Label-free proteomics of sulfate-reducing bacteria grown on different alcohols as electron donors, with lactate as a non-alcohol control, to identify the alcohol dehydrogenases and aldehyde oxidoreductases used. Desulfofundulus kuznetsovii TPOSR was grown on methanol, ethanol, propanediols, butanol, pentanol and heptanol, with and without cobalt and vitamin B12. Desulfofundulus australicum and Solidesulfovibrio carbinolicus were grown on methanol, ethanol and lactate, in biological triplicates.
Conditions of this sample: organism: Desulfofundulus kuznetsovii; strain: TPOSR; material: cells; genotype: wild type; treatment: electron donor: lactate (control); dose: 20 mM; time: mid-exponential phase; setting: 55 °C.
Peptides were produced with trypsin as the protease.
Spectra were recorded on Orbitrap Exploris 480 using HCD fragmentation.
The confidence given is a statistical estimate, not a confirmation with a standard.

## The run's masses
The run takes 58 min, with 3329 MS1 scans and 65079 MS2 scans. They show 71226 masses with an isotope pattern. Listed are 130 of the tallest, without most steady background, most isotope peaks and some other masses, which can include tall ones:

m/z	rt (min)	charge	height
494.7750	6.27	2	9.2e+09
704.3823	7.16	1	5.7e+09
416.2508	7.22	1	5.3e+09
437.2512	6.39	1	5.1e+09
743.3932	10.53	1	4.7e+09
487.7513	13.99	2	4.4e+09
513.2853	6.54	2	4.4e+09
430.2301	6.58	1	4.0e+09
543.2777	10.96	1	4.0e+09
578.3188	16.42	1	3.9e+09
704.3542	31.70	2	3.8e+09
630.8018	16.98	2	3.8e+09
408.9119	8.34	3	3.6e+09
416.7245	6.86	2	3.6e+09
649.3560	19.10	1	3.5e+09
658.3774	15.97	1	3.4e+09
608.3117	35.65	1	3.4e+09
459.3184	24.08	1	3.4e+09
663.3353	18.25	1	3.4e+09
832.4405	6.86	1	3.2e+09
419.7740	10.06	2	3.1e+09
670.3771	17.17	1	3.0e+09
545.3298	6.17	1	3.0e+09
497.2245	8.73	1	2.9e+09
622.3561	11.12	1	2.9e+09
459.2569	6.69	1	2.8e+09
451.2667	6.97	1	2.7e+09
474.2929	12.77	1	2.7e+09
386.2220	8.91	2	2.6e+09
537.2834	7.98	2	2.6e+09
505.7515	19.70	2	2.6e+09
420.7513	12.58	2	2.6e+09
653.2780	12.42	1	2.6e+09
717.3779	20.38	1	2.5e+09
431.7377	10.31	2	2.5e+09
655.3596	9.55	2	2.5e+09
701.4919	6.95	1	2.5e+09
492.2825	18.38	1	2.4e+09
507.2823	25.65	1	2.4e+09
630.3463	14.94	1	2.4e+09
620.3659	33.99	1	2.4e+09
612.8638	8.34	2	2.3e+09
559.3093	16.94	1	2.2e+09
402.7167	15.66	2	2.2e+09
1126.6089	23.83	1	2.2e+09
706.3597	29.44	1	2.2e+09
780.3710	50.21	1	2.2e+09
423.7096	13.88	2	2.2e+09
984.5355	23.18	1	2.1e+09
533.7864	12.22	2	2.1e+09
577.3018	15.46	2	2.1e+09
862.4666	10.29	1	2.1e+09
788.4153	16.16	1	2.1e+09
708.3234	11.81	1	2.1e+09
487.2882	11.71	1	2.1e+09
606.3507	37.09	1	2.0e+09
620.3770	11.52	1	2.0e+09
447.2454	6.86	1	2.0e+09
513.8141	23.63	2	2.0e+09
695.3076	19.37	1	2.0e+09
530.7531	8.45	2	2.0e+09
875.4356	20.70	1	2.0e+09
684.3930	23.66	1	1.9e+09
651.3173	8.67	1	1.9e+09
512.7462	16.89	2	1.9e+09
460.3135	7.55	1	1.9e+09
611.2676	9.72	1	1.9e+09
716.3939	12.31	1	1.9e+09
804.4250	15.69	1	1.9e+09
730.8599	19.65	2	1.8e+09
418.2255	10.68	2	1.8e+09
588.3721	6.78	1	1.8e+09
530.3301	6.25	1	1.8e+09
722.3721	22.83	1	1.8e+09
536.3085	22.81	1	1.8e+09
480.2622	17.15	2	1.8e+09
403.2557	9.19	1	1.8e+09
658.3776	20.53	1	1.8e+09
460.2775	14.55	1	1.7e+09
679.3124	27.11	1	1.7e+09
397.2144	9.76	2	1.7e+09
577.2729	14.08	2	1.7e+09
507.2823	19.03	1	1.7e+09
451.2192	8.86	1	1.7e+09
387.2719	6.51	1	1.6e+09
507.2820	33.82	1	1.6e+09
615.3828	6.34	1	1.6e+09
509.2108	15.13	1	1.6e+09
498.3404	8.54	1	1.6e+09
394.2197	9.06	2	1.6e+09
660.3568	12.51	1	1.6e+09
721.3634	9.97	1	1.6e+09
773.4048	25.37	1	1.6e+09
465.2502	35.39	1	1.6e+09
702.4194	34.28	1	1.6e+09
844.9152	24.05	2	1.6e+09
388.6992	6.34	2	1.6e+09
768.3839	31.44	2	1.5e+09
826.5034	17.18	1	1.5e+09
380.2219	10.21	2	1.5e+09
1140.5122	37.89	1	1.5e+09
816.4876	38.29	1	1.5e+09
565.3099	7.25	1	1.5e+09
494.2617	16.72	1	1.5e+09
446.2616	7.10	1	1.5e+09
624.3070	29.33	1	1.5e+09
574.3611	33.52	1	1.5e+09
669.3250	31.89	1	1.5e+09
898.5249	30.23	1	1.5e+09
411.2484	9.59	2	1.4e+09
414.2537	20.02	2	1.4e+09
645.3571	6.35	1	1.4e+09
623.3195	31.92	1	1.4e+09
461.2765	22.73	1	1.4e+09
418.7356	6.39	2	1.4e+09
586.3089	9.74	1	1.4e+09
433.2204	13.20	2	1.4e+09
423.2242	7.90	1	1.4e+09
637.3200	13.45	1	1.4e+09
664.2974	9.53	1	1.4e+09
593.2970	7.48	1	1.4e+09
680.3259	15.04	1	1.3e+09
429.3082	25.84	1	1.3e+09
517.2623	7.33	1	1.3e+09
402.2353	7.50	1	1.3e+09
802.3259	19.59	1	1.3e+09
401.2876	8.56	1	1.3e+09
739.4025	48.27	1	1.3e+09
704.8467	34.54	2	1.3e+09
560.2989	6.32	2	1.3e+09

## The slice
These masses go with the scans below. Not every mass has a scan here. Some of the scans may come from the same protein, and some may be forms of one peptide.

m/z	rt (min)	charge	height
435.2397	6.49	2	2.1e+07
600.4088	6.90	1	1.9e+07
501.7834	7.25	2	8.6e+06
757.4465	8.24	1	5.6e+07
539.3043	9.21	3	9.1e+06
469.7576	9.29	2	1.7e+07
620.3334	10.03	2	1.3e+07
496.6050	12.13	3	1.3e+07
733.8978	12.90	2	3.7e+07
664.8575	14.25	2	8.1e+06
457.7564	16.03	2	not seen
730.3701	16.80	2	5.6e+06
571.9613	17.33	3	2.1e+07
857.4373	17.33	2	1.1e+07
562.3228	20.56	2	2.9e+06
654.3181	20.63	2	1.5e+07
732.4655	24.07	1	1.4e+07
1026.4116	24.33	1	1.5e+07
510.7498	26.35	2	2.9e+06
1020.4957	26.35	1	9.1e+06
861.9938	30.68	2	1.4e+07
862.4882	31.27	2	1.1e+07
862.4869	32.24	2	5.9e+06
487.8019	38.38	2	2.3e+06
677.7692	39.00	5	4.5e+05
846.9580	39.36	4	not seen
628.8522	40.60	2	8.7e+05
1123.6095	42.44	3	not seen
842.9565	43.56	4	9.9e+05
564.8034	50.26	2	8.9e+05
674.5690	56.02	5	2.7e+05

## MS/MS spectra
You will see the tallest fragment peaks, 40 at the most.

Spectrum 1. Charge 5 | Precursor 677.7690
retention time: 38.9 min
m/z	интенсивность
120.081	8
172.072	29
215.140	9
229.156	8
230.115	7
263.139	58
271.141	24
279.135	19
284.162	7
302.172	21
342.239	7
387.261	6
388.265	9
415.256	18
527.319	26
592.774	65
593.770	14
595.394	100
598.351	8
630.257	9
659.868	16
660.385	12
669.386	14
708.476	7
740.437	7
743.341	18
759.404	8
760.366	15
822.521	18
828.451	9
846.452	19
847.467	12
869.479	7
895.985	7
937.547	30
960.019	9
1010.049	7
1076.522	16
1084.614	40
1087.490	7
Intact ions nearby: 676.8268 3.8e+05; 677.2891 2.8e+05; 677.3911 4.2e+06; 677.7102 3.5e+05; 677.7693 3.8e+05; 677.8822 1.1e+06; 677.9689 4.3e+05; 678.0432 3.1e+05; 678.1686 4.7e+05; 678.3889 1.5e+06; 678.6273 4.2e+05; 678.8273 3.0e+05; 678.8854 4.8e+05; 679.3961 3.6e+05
Peak labels: 120.081: immonium F, 229.156: y2-NH3, 527.319: y5, 598.351: y6, 659.868: b11 2+, 669.386: y7, 740.437: y8, 846.452: b14 2+, 847.467: y16 2+, 869.479: y9, 895.985: b15 2+, 960.019: b16 2+
Candidate: M[Oxidation]RKFKVLVNGEPFEVQVQEIQEAAAPPSVK
Assignment confidence: fairly confident, 90%

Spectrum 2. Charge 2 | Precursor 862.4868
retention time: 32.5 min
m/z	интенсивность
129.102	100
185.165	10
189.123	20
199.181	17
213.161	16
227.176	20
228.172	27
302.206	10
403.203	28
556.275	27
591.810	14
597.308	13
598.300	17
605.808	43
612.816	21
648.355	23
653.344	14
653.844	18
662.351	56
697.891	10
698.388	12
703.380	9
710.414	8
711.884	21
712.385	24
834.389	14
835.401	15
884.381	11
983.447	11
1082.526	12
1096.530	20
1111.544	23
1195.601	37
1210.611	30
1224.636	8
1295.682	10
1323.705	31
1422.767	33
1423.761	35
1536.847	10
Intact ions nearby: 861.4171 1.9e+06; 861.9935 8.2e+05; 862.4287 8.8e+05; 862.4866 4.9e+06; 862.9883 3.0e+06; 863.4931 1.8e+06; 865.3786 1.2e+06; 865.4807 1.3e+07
Peak labels: 185.165: internal-VL-CO, 189.123: y2, 199.181: internal-II-CO, 213.161: internal-VL, 227.176: internal-II, 228.172: b2, 302.206: y3, 556.275: b11 2+, 605.808: b12 2+, 653.344: b13-H2O 2+, 653.844: b13-NH3 2+, 662.351: b13 2+, 703.380: b14-NH3 2+, 710.414: b7, 711.884: b14 2+, 712.385: b14 2+ M+1, 1111.544: b11, 1210.611: b12, 1323.705: b13, 1422.767: b14, 1423.761: b14 M+1
Candidate: VKPGQTVNN[Deamidated]GDVLVIIG
Assignment confidence: leaning, 75%
Alternative assignments: VKPGQTVN[Deamidated]NGDVLVIIG (doubtful, 10%)
These differ only in where the modification sits.

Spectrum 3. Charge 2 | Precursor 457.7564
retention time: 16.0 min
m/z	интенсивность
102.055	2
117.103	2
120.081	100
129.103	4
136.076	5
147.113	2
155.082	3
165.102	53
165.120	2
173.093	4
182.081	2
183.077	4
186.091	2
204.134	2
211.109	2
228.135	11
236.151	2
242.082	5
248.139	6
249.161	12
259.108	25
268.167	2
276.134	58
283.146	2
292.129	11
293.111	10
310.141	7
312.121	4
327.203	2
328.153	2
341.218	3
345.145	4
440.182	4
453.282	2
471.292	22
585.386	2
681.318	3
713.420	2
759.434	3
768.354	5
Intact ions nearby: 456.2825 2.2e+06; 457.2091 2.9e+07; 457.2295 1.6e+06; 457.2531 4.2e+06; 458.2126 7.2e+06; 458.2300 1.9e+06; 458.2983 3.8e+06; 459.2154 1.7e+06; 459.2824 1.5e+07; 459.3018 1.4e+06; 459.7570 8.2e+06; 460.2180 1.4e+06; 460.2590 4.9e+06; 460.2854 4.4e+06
Peak labels: 102.055: a1, 129.103: y1-H2O, 147.113: y1, 173.093: a2, 183.077: b2-H2O, 204.134: y2, 236.151: y5 2+, 312.121: b3-H2O, 471.292: y5, 713.420: y7
Candidate: EAELPGLGK picked at isotope +1
Assignment confidence: leaning, 80%

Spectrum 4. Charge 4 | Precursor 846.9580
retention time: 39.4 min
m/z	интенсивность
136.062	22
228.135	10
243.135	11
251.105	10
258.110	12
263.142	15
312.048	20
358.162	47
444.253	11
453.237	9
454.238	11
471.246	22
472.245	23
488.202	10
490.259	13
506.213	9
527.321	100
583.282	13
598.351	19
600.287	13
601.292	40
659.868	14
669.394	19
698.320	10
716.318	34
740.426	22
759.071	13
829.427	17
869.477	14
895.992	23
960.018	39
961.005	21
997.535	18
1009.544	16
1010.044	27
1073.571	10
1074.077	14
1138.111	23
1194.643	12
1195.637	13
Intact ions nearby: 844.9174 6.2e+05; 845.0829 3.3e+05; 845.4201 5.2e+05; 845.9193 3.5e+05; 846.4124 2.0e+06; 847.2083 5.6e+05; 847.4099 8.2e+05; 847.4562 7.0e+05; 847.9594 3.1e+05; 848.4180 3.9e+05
The same neutral mass as scan 1, in a different charge state and at about the same time. Shared peaks include that scan's b11 2+, b15 2+, b16 2+, y5, y6, y7, y8 and y9.
Peak labels: 228.135: internal-VQ, 243.135: internal-EI, 258.110: internal-QE, 490.259: y10-H2O 2+, 527.321: y5, 598.351: y6, 659.868: b11 2+, 669.394: y7, 740.426: y8, 759.071: b19 3+, 869.477: y9, 895.992: b15 2+, 960.018: b16 2+, 997.535: y10, 1009.544: b17 2+, 1010.044: b17 2+ M+1, 1073.571: b18 2+, 1074.077: b18 2+ M+1, 1138.111: b19 2+, 1194.643: b20 2+
Candidate: M[Oxidation]RKFKVLVNGEPFEVQVQEIQEAAAPPSVK
Assignment confidence: fairly confident, 90%

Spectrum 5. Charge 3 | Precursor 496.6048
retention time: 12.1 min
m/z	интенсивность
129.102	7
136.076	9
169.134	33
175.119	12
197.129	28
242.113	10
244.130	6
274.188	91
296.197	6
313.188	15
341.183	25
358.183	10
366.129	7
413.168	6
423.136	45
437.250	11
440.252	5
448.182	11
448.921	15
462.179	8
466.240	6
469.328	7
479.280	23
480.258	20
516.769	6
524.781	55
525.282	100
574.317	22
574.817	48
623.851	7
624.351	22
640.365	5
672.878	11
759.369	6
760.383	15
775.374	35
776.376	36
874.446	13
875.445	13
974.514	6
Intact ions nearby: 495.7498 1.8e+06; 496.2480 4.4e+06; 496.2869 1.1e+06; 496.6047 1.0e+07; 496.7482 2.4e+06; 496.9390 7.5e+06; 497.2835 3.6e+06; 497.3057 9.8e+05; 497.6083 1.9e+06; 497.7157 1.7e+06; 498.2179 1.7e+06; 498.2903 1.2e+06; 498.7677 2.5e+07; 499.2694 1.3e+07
Peak labels: 175.119: y1, 242.113: b3, 274.188: y2, 296.197: internal-PVV, 313.188: a4, 341.183: b4, 440.252: b5, 466.240: internal-PPDR, 524.781: y9 2+, 574.317: y10 2+, 623.851: y11 2+
Candidate: SGPVVPPDRPPDVR
Assignment confidence: fairly confident, 90%

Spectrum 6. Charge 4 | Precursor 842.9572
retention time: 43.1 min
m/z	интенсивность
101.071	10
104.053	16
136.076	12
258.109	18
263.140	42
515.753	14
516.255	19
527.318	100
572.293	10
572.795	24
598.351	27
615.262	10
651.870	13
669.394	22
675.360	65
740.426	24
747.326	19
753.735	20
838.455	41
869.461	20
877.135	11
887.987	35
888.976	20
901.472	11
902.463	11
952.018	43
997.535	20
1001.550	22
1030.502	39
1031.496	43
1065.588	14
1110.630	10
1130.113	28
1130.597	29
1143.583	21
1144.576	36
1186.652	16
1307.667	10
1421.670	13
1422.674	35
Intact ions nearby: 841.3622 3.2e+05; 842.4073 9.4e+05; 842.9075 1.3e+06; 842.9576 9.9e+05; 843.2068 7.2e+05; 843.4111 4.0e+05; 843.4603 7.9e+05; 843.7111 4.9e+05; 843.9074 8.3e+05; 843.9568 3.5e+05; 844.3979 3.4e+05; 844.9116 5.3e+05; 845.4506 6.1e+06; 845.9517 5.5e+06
Compared with scan 4, this peptide measures about 16.00 Da lighter. The peaks in common include that scan's y5, y6, y7, y8, y9 and y10. Shifted by that mass, divided by the ion's charge: scan 4's b11 2+ to 651.870, b15 2+ to 887.987, b16 2+ to 952.018, b17 2+ to 1001.550, b18 2+ to 1065.588.
Peak labels: 101.071: immonium Q, 104.053: immonium M, 258.109: internal-QE, 527.318: y5, 598.351: y6, 651.870: b11 2+, 669.394: y7, 675.360: y13-H2O 2+, 740.426: y8, 753.735: b19 3+, 838.455: b14 2+, 869.461: y9, 877.135: b22 3+, 887.987: b15 2+, 952.018: b16 2+, 997.535: y10, 1001.550: b17 2+, 1065.588: b18 2+, 1110.630: y11, 1130.113: b19 2+, 1186.652: b20 2+
Candidate: MRKFKVLVNGEPFEVQVQEIQEAAAPPSVK
Assignment confidence: fairly confident, 90%

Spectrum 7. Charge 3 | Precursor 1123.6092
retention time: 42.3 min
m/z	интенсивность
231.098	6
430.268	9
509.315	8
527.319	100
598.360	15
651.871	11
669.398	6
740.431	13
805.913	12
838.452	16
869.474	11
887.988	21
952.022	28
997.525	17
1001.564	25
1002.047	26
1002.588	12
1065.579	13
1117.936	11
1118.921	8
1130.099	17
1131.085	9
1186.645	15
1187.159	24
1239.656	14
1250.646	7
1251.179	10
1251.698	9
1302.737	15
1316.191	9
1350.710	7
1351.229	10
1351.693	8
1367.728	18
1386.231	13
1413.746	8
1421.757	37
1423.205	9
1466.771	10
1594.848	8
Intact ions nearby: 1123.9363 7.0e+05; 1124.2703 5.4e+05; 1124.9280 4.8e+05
The same neutral mass as scan 6, at another charge. The peaks in common include that scan's b19 2+, b20 2+, y5, y6, y7, y8, y9 and y10.
Peak labels: 430.268: y4, 509.315: y5-H2O, 527.319: y5, 598.360: y6, 651.871: b11 2+, 669.398: y7, 740.431: y8, 838.452: b14 2+, 869.474: y9, 887.988: b15 2+, 952.022: b16 2+, 997.525: y10, 1001.564: b17 2+, 1065.579: b18 2+, 1117.936: precursor-NH3 3+, 1130.099: b19 2+, 1186.645: b20 2+, 1239.656: y12, 1302.737: b11, 1350.710: b23 2+, 1367.728: y13, 1386.231: b24 2+, 1421.757: b25 2+, 1466.771: y14, 1594.848: y15
Candidate: MRKFKVLVNGEPFEVQVQEIQEAAAPPSVK
Assignment confidence: fairly confident, 90%

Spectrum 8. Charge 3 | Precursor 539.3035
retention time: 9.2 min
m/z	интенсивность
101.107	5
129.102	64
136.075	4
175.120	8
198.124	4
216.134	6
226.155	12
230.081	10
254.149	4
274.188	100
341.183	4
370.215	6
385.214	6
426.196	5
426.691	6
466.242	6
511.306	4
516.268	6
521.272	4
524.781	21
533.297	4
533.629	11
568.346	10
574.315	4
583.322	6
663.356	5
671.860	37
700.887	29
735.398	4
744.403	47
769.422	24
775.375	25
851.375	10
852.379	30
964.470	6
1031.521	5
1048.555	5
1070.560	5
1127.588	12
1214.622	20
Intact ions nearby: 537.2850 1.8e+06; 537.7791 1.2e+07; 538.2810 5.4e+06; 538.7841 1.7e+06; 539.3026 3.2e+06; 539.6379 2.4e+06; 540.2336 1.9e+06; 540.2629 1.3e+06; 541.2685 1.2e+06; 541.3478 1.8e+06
Against scan 5, this peptide measures about 128.10 Da heavier. Recurring here: that scan's y1, y2, y9 2+ and y10 2+. Moved by the same mass: scan 5's b5 to 568.346 (b6 here).
Peak labels: 101.107: a1, 175.120: y1, 198.124: b2-H2O, 216.134: b2, 254.149: internal-GPV, 274.188: y2, 341.183: internal-SGPV, 466.242: internal-PPDR, 516.268: y9-NH3 2+, 524.781: y9 2+, 533.297: precursor-H2O 3+, 533.629: precursor-NH3 3+, 568.346: b6, 574.315: y10 2+, 583.322: y5, 671.860: b13 2+, 700.887: y13 2+, 735.398: y14-H2O 2+, 744.403: y14 2+, 1031.521: y9-NH3, 1048.555: y9
Candidate: KSGPVVPPDRPPDVR
Assignment confidence: confident, 99%

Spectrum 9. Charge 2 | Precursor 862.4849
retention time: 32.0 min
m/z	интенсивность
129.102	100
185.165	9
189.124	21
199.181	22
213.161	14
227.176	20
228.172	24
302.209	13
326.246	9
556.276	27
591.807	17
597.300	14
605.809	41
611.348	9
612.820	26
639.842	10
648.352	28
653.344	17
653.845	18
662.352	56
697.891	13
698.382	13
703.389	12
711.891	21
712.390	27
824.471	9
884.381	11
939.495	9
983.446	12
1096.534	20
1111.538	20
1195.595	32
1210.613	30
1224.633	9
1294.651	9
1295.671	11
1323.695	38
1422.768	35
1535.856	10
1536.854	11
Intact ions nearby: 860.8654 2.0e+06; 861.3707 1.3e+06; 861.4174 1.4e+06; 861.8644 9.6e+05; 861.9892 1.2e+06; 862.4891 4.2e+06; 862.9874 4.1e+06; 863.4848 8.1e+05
Peak labels: 185.165: internal-VL-CO, 189.124: y2, 199.181: internal-II-CO, 213.161: internal-VL, 227.176: internal-II, 228.172: b2, 302.209: y3, 326.246: internal-LVI, 556.276: b11 2+, 597.300: b12-NH3 2+, 605.809: b12 2+, 611.348: b6, 653.344: b13-H2O 2+, 653.845: b13-NH3 2+, 662.352: b13 2+, 711.891: b14 2+, 712.390: b14 2+ M+1, 824.471: b8, 939.495: b9, 1111.538: b11, 1210.613: b12, 1323.695: b13, 1422.768: b14, 1535.856: b15, 1536.854: b15 M+1
Candidate: VKPGQTVNN[Deamidated]GDVLVIIG
Assignment confidence: confident, 98%

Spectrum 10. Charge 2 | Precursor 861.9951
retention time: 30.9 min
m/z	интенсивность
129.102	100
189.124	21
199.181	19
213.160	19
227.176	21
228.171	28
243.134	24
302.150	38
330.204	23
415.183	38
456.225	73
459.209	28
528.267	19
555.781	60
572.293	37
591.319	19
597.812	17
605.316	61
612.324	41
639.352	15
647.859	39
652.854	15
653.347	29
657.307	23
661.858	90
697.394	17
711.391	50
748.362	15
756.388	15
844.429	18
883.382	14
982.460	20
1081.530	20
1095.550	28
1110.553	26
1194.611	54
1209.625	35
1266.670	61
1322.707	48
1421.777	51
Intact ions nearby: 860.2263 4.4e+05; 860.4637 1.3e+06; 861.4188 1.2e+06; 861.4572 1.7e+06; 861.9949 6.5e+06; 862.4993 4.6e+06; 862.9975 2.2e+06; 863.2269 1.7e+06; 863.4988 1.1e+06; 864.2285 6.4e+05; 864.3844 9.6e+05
Compared with scan 9, the neutral mass is about 0.98 Da lighter. The peaks in common include that scan's b2 and y2. Shifted by that mass, divided by the ion's charge: that scan's b11 to 1110.553, b11 2+ to 555.781, b12 to 1209.625, b12 2+ to 605.316, b13 to 1322.707.
Peak labels: 189.124: y2, 228.171: b2, 555.781: b11 2+, 605.316: b12 2+, 652.854: b13-H2O 2+, 653.347: b13-NH3 2+, 661.858: b13 2+, 711.391: b14 2+, 1110.553: b11, 1209.625: b12, 1322.707: b13, 1421.777: b14
Candidate: VKPGQTVNNGDVLVIIG
Assignment confidence: fairly confident, 90%

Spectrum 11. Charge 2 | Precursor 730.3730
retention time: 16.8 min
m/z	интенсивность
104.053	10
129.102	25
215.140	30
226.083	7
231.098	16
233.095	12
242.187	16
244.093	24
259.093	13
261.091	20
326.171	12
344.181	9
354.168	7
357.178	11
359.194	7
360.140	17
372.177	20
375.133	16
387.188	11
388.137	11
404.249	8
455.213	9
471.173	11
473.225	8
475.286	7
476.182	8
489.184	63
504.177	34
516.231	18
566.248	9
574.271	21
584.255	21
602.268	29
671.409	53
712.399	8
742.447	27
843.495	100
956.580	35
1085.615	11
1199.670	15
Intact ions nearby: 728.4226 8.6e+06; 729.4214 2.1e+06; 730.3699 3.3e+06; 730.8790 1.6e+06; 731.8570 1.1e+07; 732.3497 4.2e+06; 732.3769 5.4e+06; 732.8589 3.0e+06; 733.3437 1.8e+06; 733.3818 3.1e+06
Peak labels: 104.053: immonium M, 129.102: y1-H2O, 215.140: internal-IT, 226.083: internal-EN-H2O, 233.095: a2, 244.093: internal-EN, 261.091: b2, 326.171: internal-EIT-H2O, 344.181: internal-EIT, 357.178: internal-NEI, 375.133: b3, 404.249: y4, 475.286: y5, 476.182: a4, 504.177: b4, 671.409: y7, 742.447: y8, 843.495: y9, 956.580: y10, 1085.615: y11, 1199.670: y12
Candidate: MENEITAPVAGTVK
Assignment confidence: fairly confident, 90%

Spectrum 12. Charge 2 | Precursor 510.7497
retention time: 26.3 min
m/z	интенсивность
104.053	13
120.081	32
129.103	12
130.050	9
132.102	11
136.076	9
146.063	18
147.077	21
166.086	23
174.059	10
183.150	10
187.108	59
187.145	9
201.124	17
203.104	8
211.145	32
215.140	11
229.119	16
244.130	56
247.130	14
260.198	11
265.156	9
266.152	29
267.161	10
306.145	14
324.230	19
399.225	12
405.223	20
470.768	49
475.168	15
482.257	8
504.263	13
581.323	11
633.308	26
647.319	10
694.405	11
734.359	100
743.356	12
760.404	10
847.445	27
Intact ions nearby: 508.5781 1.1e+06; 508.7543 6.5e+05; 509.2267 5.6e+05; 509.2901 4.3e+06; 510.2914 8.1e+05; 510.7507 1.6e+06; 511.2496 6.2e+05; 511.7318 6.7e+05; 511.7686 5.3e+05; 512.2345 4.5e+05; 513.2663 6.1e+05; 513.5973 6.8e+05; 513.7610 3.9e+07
Peak labels: 104.053: immonium M, 129.103: y1-H2O, 146.063: a1, 174.059: b1, 260.198: y2, 475.168: internal-TEDE, 504.263: y4, 633.308: y5, 734.359: y6, 847.445: y7
Candidate: [Acetyl]-MITEDEIK
Assignment confidence: fairly confident, 85%

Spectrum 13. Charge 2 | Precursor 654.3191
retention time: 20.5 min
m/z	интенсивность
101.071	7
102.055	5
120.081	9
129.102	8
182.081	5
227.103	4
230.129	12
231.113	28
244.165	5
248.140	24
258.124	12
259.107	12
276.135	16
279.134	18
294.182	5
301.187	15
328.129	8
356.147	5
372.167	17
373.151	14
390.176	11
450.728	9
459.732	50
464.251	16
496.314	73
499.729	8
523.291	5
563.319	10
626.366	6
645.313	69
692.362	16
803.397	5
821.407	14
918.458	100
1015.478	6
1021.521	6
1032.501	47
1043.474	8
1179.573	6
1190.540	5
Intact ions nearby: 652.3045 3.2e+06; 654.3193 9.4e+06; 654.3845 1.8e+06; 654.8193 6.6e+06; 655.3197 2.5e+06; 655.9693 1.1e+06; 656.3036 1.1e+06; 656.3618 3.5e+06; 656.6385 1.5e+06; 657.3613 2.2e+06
Peak labels: 101.071: a1, 102.055: immonium E, 120.081: immonium F, 129.102: y1-H2O, 227.103: internal-PE, 244.165: y2, 248.140: a2, 258.124: b2-H2O, 259.107: b2-NH3, 276.135: b2, 301.187: y3, 356.147: internal-PEE, 372.167: b3-H2O, 373.151: b3-NH3, 390.176: b3, 450.728: y8-H2O 2+, 459.732: y8 2+, 464.251: y4, 563.319: y5, 645.313: precursor-H2O 2+, 692.362: y6, 803.397: y7-H2O, 821.407: y7, 918.458: y8, 1015.478: y9-NH3, 1032.501: y9, 1179.573: y10
Candidate: QFNPEEVYGPK
Assignment confidence: confident, 99%

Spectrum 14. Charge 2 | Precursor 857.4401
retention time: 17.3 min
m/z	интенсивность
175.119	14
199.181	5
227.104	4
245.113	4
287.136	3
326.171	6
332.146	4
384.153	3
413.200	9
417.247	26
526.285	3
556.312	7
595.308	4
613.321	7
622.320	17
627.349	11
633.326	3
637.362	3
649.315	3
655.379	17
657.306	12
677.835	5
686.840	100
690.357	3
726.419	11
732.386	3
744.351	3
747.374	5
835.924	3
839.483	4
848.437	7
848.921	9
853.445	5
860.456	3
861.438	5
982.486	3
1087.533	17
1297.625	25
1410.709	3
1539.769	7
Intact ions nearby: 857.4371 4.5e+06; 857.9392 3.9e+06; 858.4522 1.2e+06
Peak labels: 175.119: y1, 199.181: a2, 227.104: internal-PE, 287.136: y2-NH3, 417.247: y3, 613.321: y10-H2O 2+, 622.320: y10 2+, 627.349: b5, 633.326: y5, 649.315: b11 2+, 677.835: y11-H2O 2+, 686.840: y11 2+, 732.386: y6, 744.351: y12 2+, 848.437: precursor-H2O 2+, 848.921: precursor-NH3 2+, 853.445: b7, 861.438: y7, 982.486: b8, 1087.533: y9, 1297.625: b11, 1410.709: b12, 1539.769: b13
Candidate: LIDERPEEVTDIER
Assignment confidence: confident, 99%

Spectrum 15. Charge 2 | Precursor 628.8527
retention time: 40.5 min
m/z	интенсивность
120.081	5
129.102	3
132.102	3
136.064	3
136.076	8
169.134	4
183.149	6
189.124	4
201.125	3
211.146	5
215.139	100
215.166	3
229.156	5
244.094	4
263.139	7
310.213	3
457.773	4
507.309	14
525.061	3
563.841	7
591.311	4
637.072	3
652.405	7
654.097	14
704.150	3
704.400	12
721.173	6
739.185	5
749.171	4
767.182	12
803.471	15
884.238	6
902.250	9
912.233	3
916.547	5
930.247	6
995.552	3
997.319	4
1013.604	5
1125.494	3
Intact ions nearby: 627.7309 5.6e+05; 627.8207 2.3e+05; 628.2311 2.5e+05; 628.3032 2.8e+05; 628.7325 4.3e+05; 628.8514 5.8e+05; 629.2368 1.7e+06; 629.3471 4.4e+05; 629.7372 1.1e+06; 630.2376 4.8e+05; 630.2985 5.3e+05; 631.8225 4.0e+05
Peak labels: 129.102: y1-H2O, 244.094: b3, 507.309: y9 2+, 591.311: y5, 704.400: y6, 803.471: y7, 916.547: y8, 1013.604: y9
Candidate: AGDPLVILEAMK
Assignment confidence: fairly confident, 90%

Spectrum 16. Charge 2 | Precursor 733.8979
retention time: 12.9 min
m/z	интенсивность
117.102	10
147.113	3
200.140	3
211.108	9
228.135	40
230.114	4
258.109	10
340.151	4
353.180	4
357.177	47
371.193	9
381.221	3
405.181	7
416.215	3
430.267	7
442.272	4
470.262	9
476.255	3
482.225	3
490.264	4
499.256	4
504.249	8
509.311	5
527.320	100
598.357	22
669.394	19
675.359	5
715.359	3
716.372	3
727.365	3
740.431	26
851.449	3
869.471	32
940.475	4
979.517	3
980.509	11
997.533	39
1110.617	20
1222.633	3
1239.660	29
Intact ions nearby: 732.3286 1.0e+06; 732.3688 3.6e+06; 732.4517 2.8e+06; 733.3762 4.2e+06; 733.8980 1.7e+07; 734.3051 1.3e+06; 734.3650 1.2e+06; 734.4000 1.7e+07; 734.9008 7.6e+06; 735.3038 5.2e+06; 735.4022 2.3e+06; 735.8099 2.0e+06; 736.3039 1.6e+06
Against scan 6, the neutral mass is about 1902.02 Da lighter. Shared peaks include scan 6's y5, y6, y7, y8, y9, y10 and y11.
Peak labels: 147.113: y1, 200.140: a2, 211.108: b2-NH3, 228.135: b2, 230.114: internal-QE-CO, 258.109: internal-QE, 340.151: b3-NH3, 353.180: internal-APPS, 357.177: b3, 371.193: internal-QEI, 430.267: y4, 470.262: b4, 490.264: y10-H2O 2+, 509.311: y5-H2O, 527.320: y5, 598.357: y6, 669.394: y7, 675.359: y13-H2O 2+, 727.365: b6, 740.431: y8, 869.471: y9, 940.475: b9, 979.517: y10-H2O, 980.509: y10-NH3, 997.533: y10, 1110.617: y11, 1222.633: y12-NH3, 1239.660: y12
Candidate: VQEIQEAAAPPSVK
Assignment confidence: confident, 99%

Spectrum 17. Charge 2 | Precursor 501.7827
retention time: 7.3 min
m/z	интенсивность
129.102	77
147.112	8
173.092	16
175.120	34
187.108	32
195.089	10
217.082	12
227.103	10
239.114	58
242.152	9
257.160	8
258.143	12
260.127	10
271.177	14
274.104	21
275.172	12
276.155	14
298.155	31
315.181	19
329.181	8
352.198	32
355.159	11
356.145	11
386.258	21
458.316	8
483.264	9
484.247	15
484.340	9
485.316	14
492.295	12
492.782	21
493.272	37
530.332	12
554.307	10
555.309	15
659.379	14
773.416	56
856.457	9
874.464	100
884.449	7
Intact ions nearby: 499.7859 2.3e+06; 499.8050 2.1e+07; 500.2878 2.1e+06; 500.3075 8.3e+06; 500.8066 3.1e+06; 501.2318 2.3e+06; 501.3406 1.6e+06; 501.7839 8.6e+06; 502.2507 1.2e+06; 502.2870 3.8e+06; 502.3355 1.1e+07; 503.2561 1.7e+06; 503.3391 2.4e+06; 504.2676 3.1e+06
Peak labels: 175.120: y1, 257.160: y4-NH3 2+, 271.177: y2-NH3, 492.782: precursor-H2O 2+, 493.272: precursor-NH3 2+, 530.332: y4, 659.379: y5, 773.416: y6, 856.457: y7-H2O, 874.464: y7
Candidate: KTNEELLR
Assignment confidence: confident, 99%

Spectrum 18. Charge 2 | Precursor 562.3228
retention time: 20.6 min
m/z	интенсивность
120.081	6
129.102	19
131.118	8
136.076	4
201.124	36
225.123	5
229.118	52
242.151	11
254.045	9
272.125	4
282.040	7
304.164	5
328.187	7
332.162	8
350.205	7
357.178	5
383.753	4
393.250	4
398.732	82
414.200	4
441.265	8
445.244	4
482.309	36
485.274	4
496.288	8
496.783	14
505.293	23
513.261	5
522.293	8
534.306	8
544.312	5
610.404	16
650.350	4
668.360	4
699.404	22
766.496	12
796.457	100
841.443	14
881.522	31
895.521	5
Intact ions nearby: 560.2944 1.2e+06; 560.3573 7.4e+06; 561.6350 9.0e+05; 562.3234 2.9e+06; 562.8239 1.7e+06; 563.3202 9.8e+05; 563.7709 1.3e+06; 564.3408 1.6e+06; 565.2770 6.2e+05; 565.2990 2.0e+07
Peak labels: 129.102: y1-H2O, 201.124: a2, 229.118: b2, 328.187: b3, 350.205: y6 2+, 357.178: internal-VEQ, 393.250: internal-VPPV, 398.732: y7 2+, 485.274: y4-H2O, 522.293: b5, 650.350: internal-PPVVEQ, 699.404: y6, 796.457: y7, 895.521: y8
Candidate: DLVPPVVEQK
Assignment confidence: fairly confident, 90%

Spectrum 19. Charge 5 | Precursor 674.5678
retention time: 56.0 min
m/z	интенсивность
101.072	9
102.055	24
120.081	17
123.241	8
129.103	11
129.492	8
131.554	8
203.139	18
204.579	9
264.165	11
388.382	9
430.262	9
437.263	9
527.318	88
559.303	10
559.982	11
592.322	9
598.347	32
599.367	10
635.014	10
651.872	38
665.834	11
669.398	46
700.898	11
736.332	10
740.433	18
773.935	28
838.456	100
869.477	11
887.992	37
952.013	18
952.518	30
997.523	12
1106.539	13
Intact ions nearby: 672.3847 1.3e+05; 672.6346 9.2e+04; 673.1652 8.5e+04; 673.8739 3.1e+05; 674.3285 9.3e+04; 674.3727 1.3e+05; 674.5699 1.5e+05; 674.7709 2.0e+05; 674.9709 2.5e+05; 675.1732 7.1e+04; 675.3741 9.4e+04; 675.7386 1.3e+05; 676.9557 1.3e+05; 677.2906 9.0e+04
Same neutral mass as scan 6, at another charge, but 13 min later. The peaks in common include scan 6's b15 2+, b16 2+, y5, y6, y7, y8, y9 and y10.
Peak labels: 101.072: immonium Q, 102.055: immonium E, 120.081: immonium F, 129.103: y1-H2O, 264.165: y5 2+, 430.262: y4, 527.318: y5, 559.303: b14 3+, 592.322: b15 3+, 598.347: y6, 635.014: b16 3+, 651.872: b11 2+, 669.398: y7, 740.433: y8, 773.935: b13 2+, 838.456: b14 2+, 869.477: y9, 887.992: b15 2+, 952.013: b16 2+, 952.518: b16 2+ M+1, 997.523: y10
Candidate: MRKFKVLVNGEPFEVQVQEIQEAAAPPSVK
Assignment confidence: fairly confident, 90%

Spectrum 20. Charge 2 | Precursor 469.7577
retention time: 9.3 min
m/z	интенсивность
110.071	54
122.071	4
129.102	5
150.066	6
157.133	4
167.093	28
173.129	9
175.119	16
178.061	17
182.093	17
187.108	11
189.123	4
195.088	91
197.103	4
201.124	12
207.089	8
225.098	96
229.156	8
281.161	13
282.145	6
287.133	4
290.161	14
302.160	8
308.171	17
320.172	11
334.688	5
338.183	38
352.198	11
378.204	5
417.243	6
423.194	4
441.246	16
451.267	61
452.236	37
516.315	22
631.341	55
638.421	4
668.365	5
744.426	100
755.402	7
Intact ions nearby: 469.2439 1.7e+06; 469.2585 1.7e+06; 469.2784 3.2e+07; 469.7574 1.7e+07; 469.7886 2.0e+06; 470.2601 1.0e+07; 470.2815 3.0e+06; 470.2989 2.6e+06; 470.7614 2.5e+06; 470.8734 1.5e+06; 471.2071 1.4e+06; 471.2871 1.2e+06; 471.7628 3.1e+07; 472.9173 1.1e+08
Peak labels: 110.071: immonium H, 167.093: a2, 175.119: y1, 195.088: b2, 287.133: y2-NH3, 290.161: b3-H2O, 308.171: b3, 417.243: y3, 423.194: b4, 441.246: y7 2+, 516.315: y4, 631.341: y5, 744.426: y6
Candidate: GHLDVIER
Assignment confidence: fairly confident, 90%
Alternative assignments: GHLVEVER (doubtful, 10%)
The evidence is split between these peptides.

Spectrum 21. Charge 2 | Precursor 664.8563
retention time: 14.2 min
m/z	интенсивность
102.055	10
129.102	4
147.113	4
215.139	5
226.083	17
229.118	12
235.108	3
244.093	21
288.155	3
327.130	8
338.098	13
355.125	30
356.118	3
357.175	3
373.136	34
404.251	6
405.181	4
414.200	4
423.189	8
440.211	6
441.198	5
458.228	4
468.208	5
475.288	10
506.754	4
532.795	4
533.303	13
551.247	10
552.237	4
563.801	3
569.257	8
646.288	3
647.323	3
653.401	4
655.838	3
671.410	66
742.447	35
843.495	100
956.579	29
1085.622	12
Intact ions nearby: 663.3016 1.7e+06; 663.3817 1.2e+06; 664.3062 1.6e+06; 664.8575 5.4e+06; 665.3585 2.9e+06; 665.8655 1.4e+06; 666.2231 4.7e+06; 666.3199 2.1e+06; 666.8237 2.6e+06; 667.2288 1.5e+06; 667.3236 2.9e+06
Against scan 11, this peptide measures about 131.03 Da lighter. Shared peaks include scan 11's y4, y5, y7, y8, y9, y10 and y11. Moved by the same mass: scan 11's b3 to 244.093 (b2 here), b4 to 373.136 (b3 here).
Peak labels: 102.055: a1, 129.102: y1-H2O, 147.113: y1, 215.139: internal-IT, 226.083: b2-H2O, 244.093: b2, 355.125: b3-H2O, 357.175: internal-NEI, 373.136: b3, 404.251: y4, 458.228: internal-NEIT, 468.208: b4-H2O, 475.288: y5, 569.257: b5-H2O, 653.401: y7-H2O, 671.410: y7, 742.447: y8, 843.495: y9, 956.579: y10, 1085.622: y11
Candidate: ENEITAPVAGTVK
Assignment confidence: confident, 99%

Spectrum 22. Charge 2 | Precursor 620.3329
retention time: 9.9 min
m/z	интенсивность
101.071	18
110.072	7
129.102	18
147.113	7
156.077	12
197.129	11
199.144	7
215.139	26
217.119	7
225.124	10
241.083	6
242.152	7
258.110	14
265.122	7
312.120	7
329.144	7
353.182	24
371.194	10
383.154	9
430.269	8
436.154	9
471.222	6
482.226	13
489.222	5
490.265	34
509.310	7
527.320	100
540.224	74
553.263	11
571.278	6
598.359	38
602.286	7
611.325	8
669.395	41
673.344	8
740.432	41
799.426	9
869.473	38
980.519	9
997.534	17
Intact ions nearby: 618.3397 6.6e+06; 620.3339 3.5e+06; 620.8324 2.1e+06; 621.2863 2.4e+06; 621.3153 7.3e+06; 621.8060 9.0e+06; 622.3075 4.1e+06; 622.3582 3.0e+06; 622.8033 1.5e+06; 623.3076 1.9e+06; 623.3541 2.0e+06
Compared with scan 16, the neutral mass is about 227.13 Da lighter. Recurring here: scan 16's y1, y4, y5, y6, y7, y8, y9 and y10.
Peak labels: 101.071: immonium Q, 129.102: y1-H2O, 147.113: y1, 215.139: a2, 225.124: b2-H2O, 242.152: internal-IQ, 258.110: internal-QE, 329.144: internal-QEA, 353.182: b3-H2O, 371.194: b3, 430.269: y4, 482.226: b4-H2O, 490.265: y10-H2O 2+, 509.310: y5-H2O, 527.320: y5, 553.263: b5-H2O, 571.278: b5, 598.359: y6, 611.325: precursor-H2O 2+, 669.395: y7, 740.432: y8, 869.473: y9, 980.519: y10-NH3, 997.534: y10
Candidate: EIQEAAAPPSVK
Assignment confidence: confident, 99%

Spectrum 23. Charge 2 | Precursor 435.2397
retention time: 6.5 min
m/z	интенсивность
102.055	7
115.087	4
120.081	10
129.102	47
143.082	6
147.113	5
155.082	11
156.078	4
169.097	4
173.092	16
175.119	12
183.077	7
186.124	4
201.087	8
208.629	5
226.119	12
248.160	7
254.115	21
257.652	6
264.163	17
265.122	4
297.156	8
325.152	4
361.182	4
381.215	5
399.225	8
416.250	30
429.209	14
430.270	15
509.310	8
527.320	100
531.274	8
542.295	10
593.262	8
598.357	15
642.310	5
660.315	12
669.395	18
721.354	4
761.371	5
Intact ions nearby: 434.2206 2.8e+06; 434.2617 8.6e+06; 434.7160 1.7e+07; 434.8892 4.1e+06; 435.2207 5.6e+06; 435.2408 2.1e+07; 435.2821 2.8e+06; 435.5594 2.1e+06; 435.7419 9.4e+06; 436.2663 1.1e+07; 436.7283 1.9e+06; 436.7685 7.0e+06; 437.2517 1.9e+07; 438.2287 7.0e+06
Relative to scan 22, the neutral mass is about 370.19 Da lighter. Recurring here: that scan's y1, y4, y5, y6 and y7. Shifted by that mass: scan 22's b5 to 201.087 (b2 here).
Peak labels: 102.055: a1, 115.087: internal-AA-CO, 129.102: y1-H2O, 143.082: internal-AA, 147.113: y1, 169.097: internal-AP, 173.092: a2, 183.077: b2-H2O, 201.087: b2, 254.115: b3-H2O, 264.163: y5 2+, 325.152: b4-H2O, 381.215: internal-PPSV, 430.270: y4, 509.310: y5-H2O, 527.320: y5, 598.357: y6, 669.395: y7
Candidate: EAAAPPSVK
Assignment confidence: confident, 99%

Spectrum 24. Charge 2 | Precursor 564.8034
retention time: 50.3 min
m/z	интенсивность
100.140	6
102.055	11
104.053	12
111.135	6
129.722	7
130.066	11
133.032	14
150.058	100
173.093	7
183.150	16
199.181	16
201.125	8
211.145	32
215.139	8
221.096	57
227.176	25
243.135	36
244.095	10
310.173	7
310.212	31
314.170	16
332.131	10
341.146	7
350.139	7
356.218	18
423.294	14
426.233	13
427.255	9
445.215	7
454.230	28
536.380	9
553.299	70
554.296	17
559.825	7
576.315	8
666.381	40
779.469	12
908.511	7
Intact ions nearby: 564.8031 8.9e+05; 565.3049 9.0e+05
Peak labels: 102.055: immonium E, 104.053: immonium M, 150.058: y1, 183.150: internal-PL-CO, 199.181: internal-IL-CO, 211.145: internal-PL, 215.139: internal-LE-CO, 221.096: y2, 227.176: internal-IL, 243.135: internal-LE, 244.095: b3, 310.212: internal-PLV, 314.170: internal-LEA, 332.131: y3-H2O, 341.146: b4, 350.139: y3, 356.218: internal-ILE, 423.294: internal-PLVI, 426.233: a5, 427.255: internal-ILEA, 445.215: y4-H2O, 454.230: b5, 536.380: internal-PLVIL, 553.299: b6, 666.381: b7, 779.469: b8, 908.511: b9
Candidate: AGDPLVILEAM
Assignment confidence: confident, 99%

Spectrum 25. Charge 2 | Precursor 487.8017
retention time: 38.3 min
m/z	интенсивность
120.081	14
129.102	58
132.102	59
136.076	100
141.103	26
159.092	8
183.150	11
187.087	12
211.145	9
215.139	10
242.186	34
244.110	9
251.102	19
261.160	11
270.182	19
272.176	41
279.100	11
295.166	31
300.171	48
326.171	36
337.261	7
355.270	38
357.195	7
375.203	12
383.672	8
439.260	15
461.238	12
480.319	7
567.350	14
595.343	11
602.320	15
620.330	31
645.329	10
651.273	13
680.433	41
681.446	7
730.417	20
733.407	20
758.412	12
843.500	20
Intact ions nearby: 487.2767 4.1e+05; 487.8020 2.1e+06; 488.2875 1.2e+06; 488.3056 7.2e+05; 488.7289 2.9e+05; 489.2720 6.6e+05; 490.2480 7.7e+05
Peak labels: 132.102: y1, 136.076: immonium Y, 183.150: internal-IP-CO, 211.145: internal-IP, 242.186: b2, 251.102: internal-DY-CO, 279.100: internal-DY, 295.166: y2, 326.171: internal-PLD, 337.261: b3-H2O, 355.270: b3, 602.320: y5-H2O, 620.330: y5, 680.433: b6, 733.407: y6, 843.500: b7
Candidate: LKIPLDYL
Assignment confidence: fairly confident, 90%

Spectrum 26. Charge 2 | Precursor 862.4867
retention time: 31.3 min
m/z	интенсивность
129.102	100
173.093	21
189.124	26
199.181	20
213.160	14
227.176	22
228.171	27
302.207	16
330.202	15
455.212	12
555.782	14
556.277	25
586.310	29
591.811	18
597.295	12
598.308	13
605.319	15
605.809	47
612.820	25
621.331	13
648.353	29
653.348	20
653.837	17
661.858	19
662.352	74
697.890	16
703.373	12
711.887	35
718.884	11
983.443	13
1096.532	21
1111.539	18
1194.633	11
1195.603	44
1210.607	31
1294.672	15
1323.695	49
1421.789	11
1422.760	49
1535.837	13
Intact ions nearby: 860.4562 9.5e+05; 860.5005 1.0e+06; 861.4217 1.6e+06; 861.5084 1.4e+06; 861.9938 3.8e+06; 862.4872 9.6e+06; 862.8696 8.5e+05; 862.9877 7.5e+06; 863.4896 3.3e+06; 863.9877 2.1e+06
Same precursor as scan 9. Shared peaks include scan 9's b12 2+, b13, b13 2+, b14, b14 2+, b15, y2 and y3.
Peak labels: 189.124: y2, 199.181: internal-II-CO, 213.160: internal-VL, 227.176: internal-II, 228.171: b2, 302.207: y3, 556.277: b11 2+, 597.295: b12-NH3 2+, 605.809: b12 2+, 653.348: b13-H2O 2+, 653.837: b13-NH3 2+, 662.352: b13 2+, 703.373: b14-NH3 2+, 711.887: b14 2+, 1111.539: b11, 1210.607: b12, 1323.695: b13, 1422.760: b14, 1535.837: b15
Candidate: VKPGQTVNN[Deamidated]GDVLVIIG
Assignment confidence: leaning, 65%
Alternative assignments: VKPGQTVN[Deamidated]NGDVLVIIG (doubtful, 10%)
These differ only in where the modification sits.

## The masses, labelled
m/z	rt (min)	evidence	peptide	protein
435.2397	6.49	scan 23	EAAAPPSVK	Glutaconyl-CoA decarboxylase (A0A1M6BJZ0)
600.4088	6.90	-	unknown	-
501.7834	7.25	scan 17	KTNEELLR	rho
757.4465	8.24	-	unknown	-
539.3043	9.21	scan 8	KSGPVVPPDRPPDVR	rho
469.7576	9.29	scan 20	GHLDVIER	coaD
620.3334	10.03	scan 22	EIQEAAAPPSVK	Glutaconyl-CoA decarboxylase (A0A1M6BJZ0)
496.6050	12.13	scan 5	SGPVVPPDRPPDVR	rho
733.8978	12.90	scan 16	VQEIQEAAAPPSVK	Glutaconyl-CoA decarboxylase (A0A1M6BJZ0)
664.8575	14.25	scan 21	ENEITAPVAGTVK	Glutaconyl-CoA decarboxylase (A0A1M6BJZ0)
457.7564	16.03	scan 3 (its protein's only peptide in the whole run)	EAELPGLGK picked at isotope +1 (uncertain)	Potassium/proton antiporter regulatory subunit, CPA2 family (TC 2.A.37.5.2) (A0A1M6BIJ7), if the peptide is right (rests on one peptide)
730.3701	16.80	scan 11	MENEITAPVAGTVK	Glutaconyl-CoA decarboxylase (A0A1M6BJZ0)
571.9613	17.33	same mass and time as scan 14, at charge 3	LIDERPEEVTDIER	rho
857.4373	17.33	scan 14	LIDERPEEVTDIER	rho
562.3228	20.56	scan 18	DLVPPVVEQK	coaD
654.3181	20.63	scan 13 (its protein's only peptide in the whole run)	QFNPEEVYGPK	hisI (rests on one peptide)
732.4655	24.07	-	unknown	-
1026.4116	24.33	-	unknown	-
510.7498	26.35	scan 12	[Acetyl]-MITEDEIK	Flagellar motor switch protein FliN/FliY (A0A1M6FWR0)
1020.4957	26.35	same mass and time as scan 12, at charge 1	[Acetyl]-MITEDEIK	Flagellar motor switch protein FliN/FliY (A0A1M6FWR0)
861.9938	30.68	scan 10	VKPGQTVNNGDVLVIIG	Glutaconyl-CoA decarboxylase (A0A1M6BJZ0)
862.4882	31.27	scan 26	VKPGQTVNN[Deamidated]GDVLVIIG (uncertain)	Glutaconyl-CoA decarboxylase (A0A1M6BJZ0), if the peptide is right
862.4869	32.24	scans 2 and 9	VKPGQTVNN[Deamidated]GDVLVIIG	Glutaconyl-CoA decarboxylase (A0A1M6BJZ0)
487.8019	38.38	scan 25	LKIPLDYL	Flagellar motor switch protein FliN/FliY (A0A1M6FWR0)
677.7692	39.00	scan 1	M[Oxidation]RKFKVLVNGEPFEVQVQEIQEAAAPPSVK	Glutaconyl-CoA decarboxylase (A0A1M6BJZ0)
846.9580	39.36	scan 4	M[Oxidation]RKFKVLVNGEPFEVQVQEIQEAAAPPSVK	Glutaconyl-CoA decarboxylase (A0A1M6BJZ0)
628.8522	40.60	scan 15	AGDPLVILEAMK	Glutaconyl-CoA decarboxylase (A0A1M6BJZ0)
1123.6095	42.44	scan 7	MRKFKVLVNGEPFEVQVQEIQEAAAPPSVK	Glutaconyl-CoA decarboxylase (A0A1M6BJZ0)
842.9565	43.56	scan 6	MRKFKVLVNGEPFEVQVQEIQEAAAPPSVK	Glutaconyl-CoA decarboxylase (A0A1M6BJZ0)
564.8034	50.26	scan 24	AGDPLVILEAM	Glutaconyl-CoA decarboxylase (A0A1M6BJZ0)
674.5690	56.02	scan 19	MRKFKVLVNGEPFEVQVQEIQEAAAPPSVK	Glutaconyl-CoA decarboxylase (A0A1M6BJZ0)

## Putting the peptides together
- Scans 1, 2, 4, 6, 7, 9, 10, 11, 15, 16, 19, 21, 22, 23 and 24: 9 peptides of Glutaconyl-CoA decarboxylase (SAMN02745219_00415, A0A1M6BJZ0, Desulfofundulus thermosubterraneus). These scans cover residues 1-30, 100-125 and 129-145 of its 145 residues. Scan 26 may belong here too.
- Scans 5, 8, 14 and 17: 4 peptides of Transcription termination factor Rho (rho, A0A1M6KCL8, Desulfofundulus thermosubterraneus). These scans cover residues 193-206, 392-399 and 406-420 of its 428 residues.
- Scans 12 and 25: 2 peptides of Flagellar motor switch protein FliN/FliY (SAMN02745219_01575, A0A1M6FWR0, Desulfofundulus thermosubterraneus). These scans cover residues 1-8 and 38-45 of its 126 residues.
- Scans 18 and 20: 2 peptides of Phosphopantetheine adenylyltransferase (coaD, A0A1M6KGP6, Desulfofundulus thermosubterraneus). These scans cover residues 16-23 and 143-152 of its 167 residues.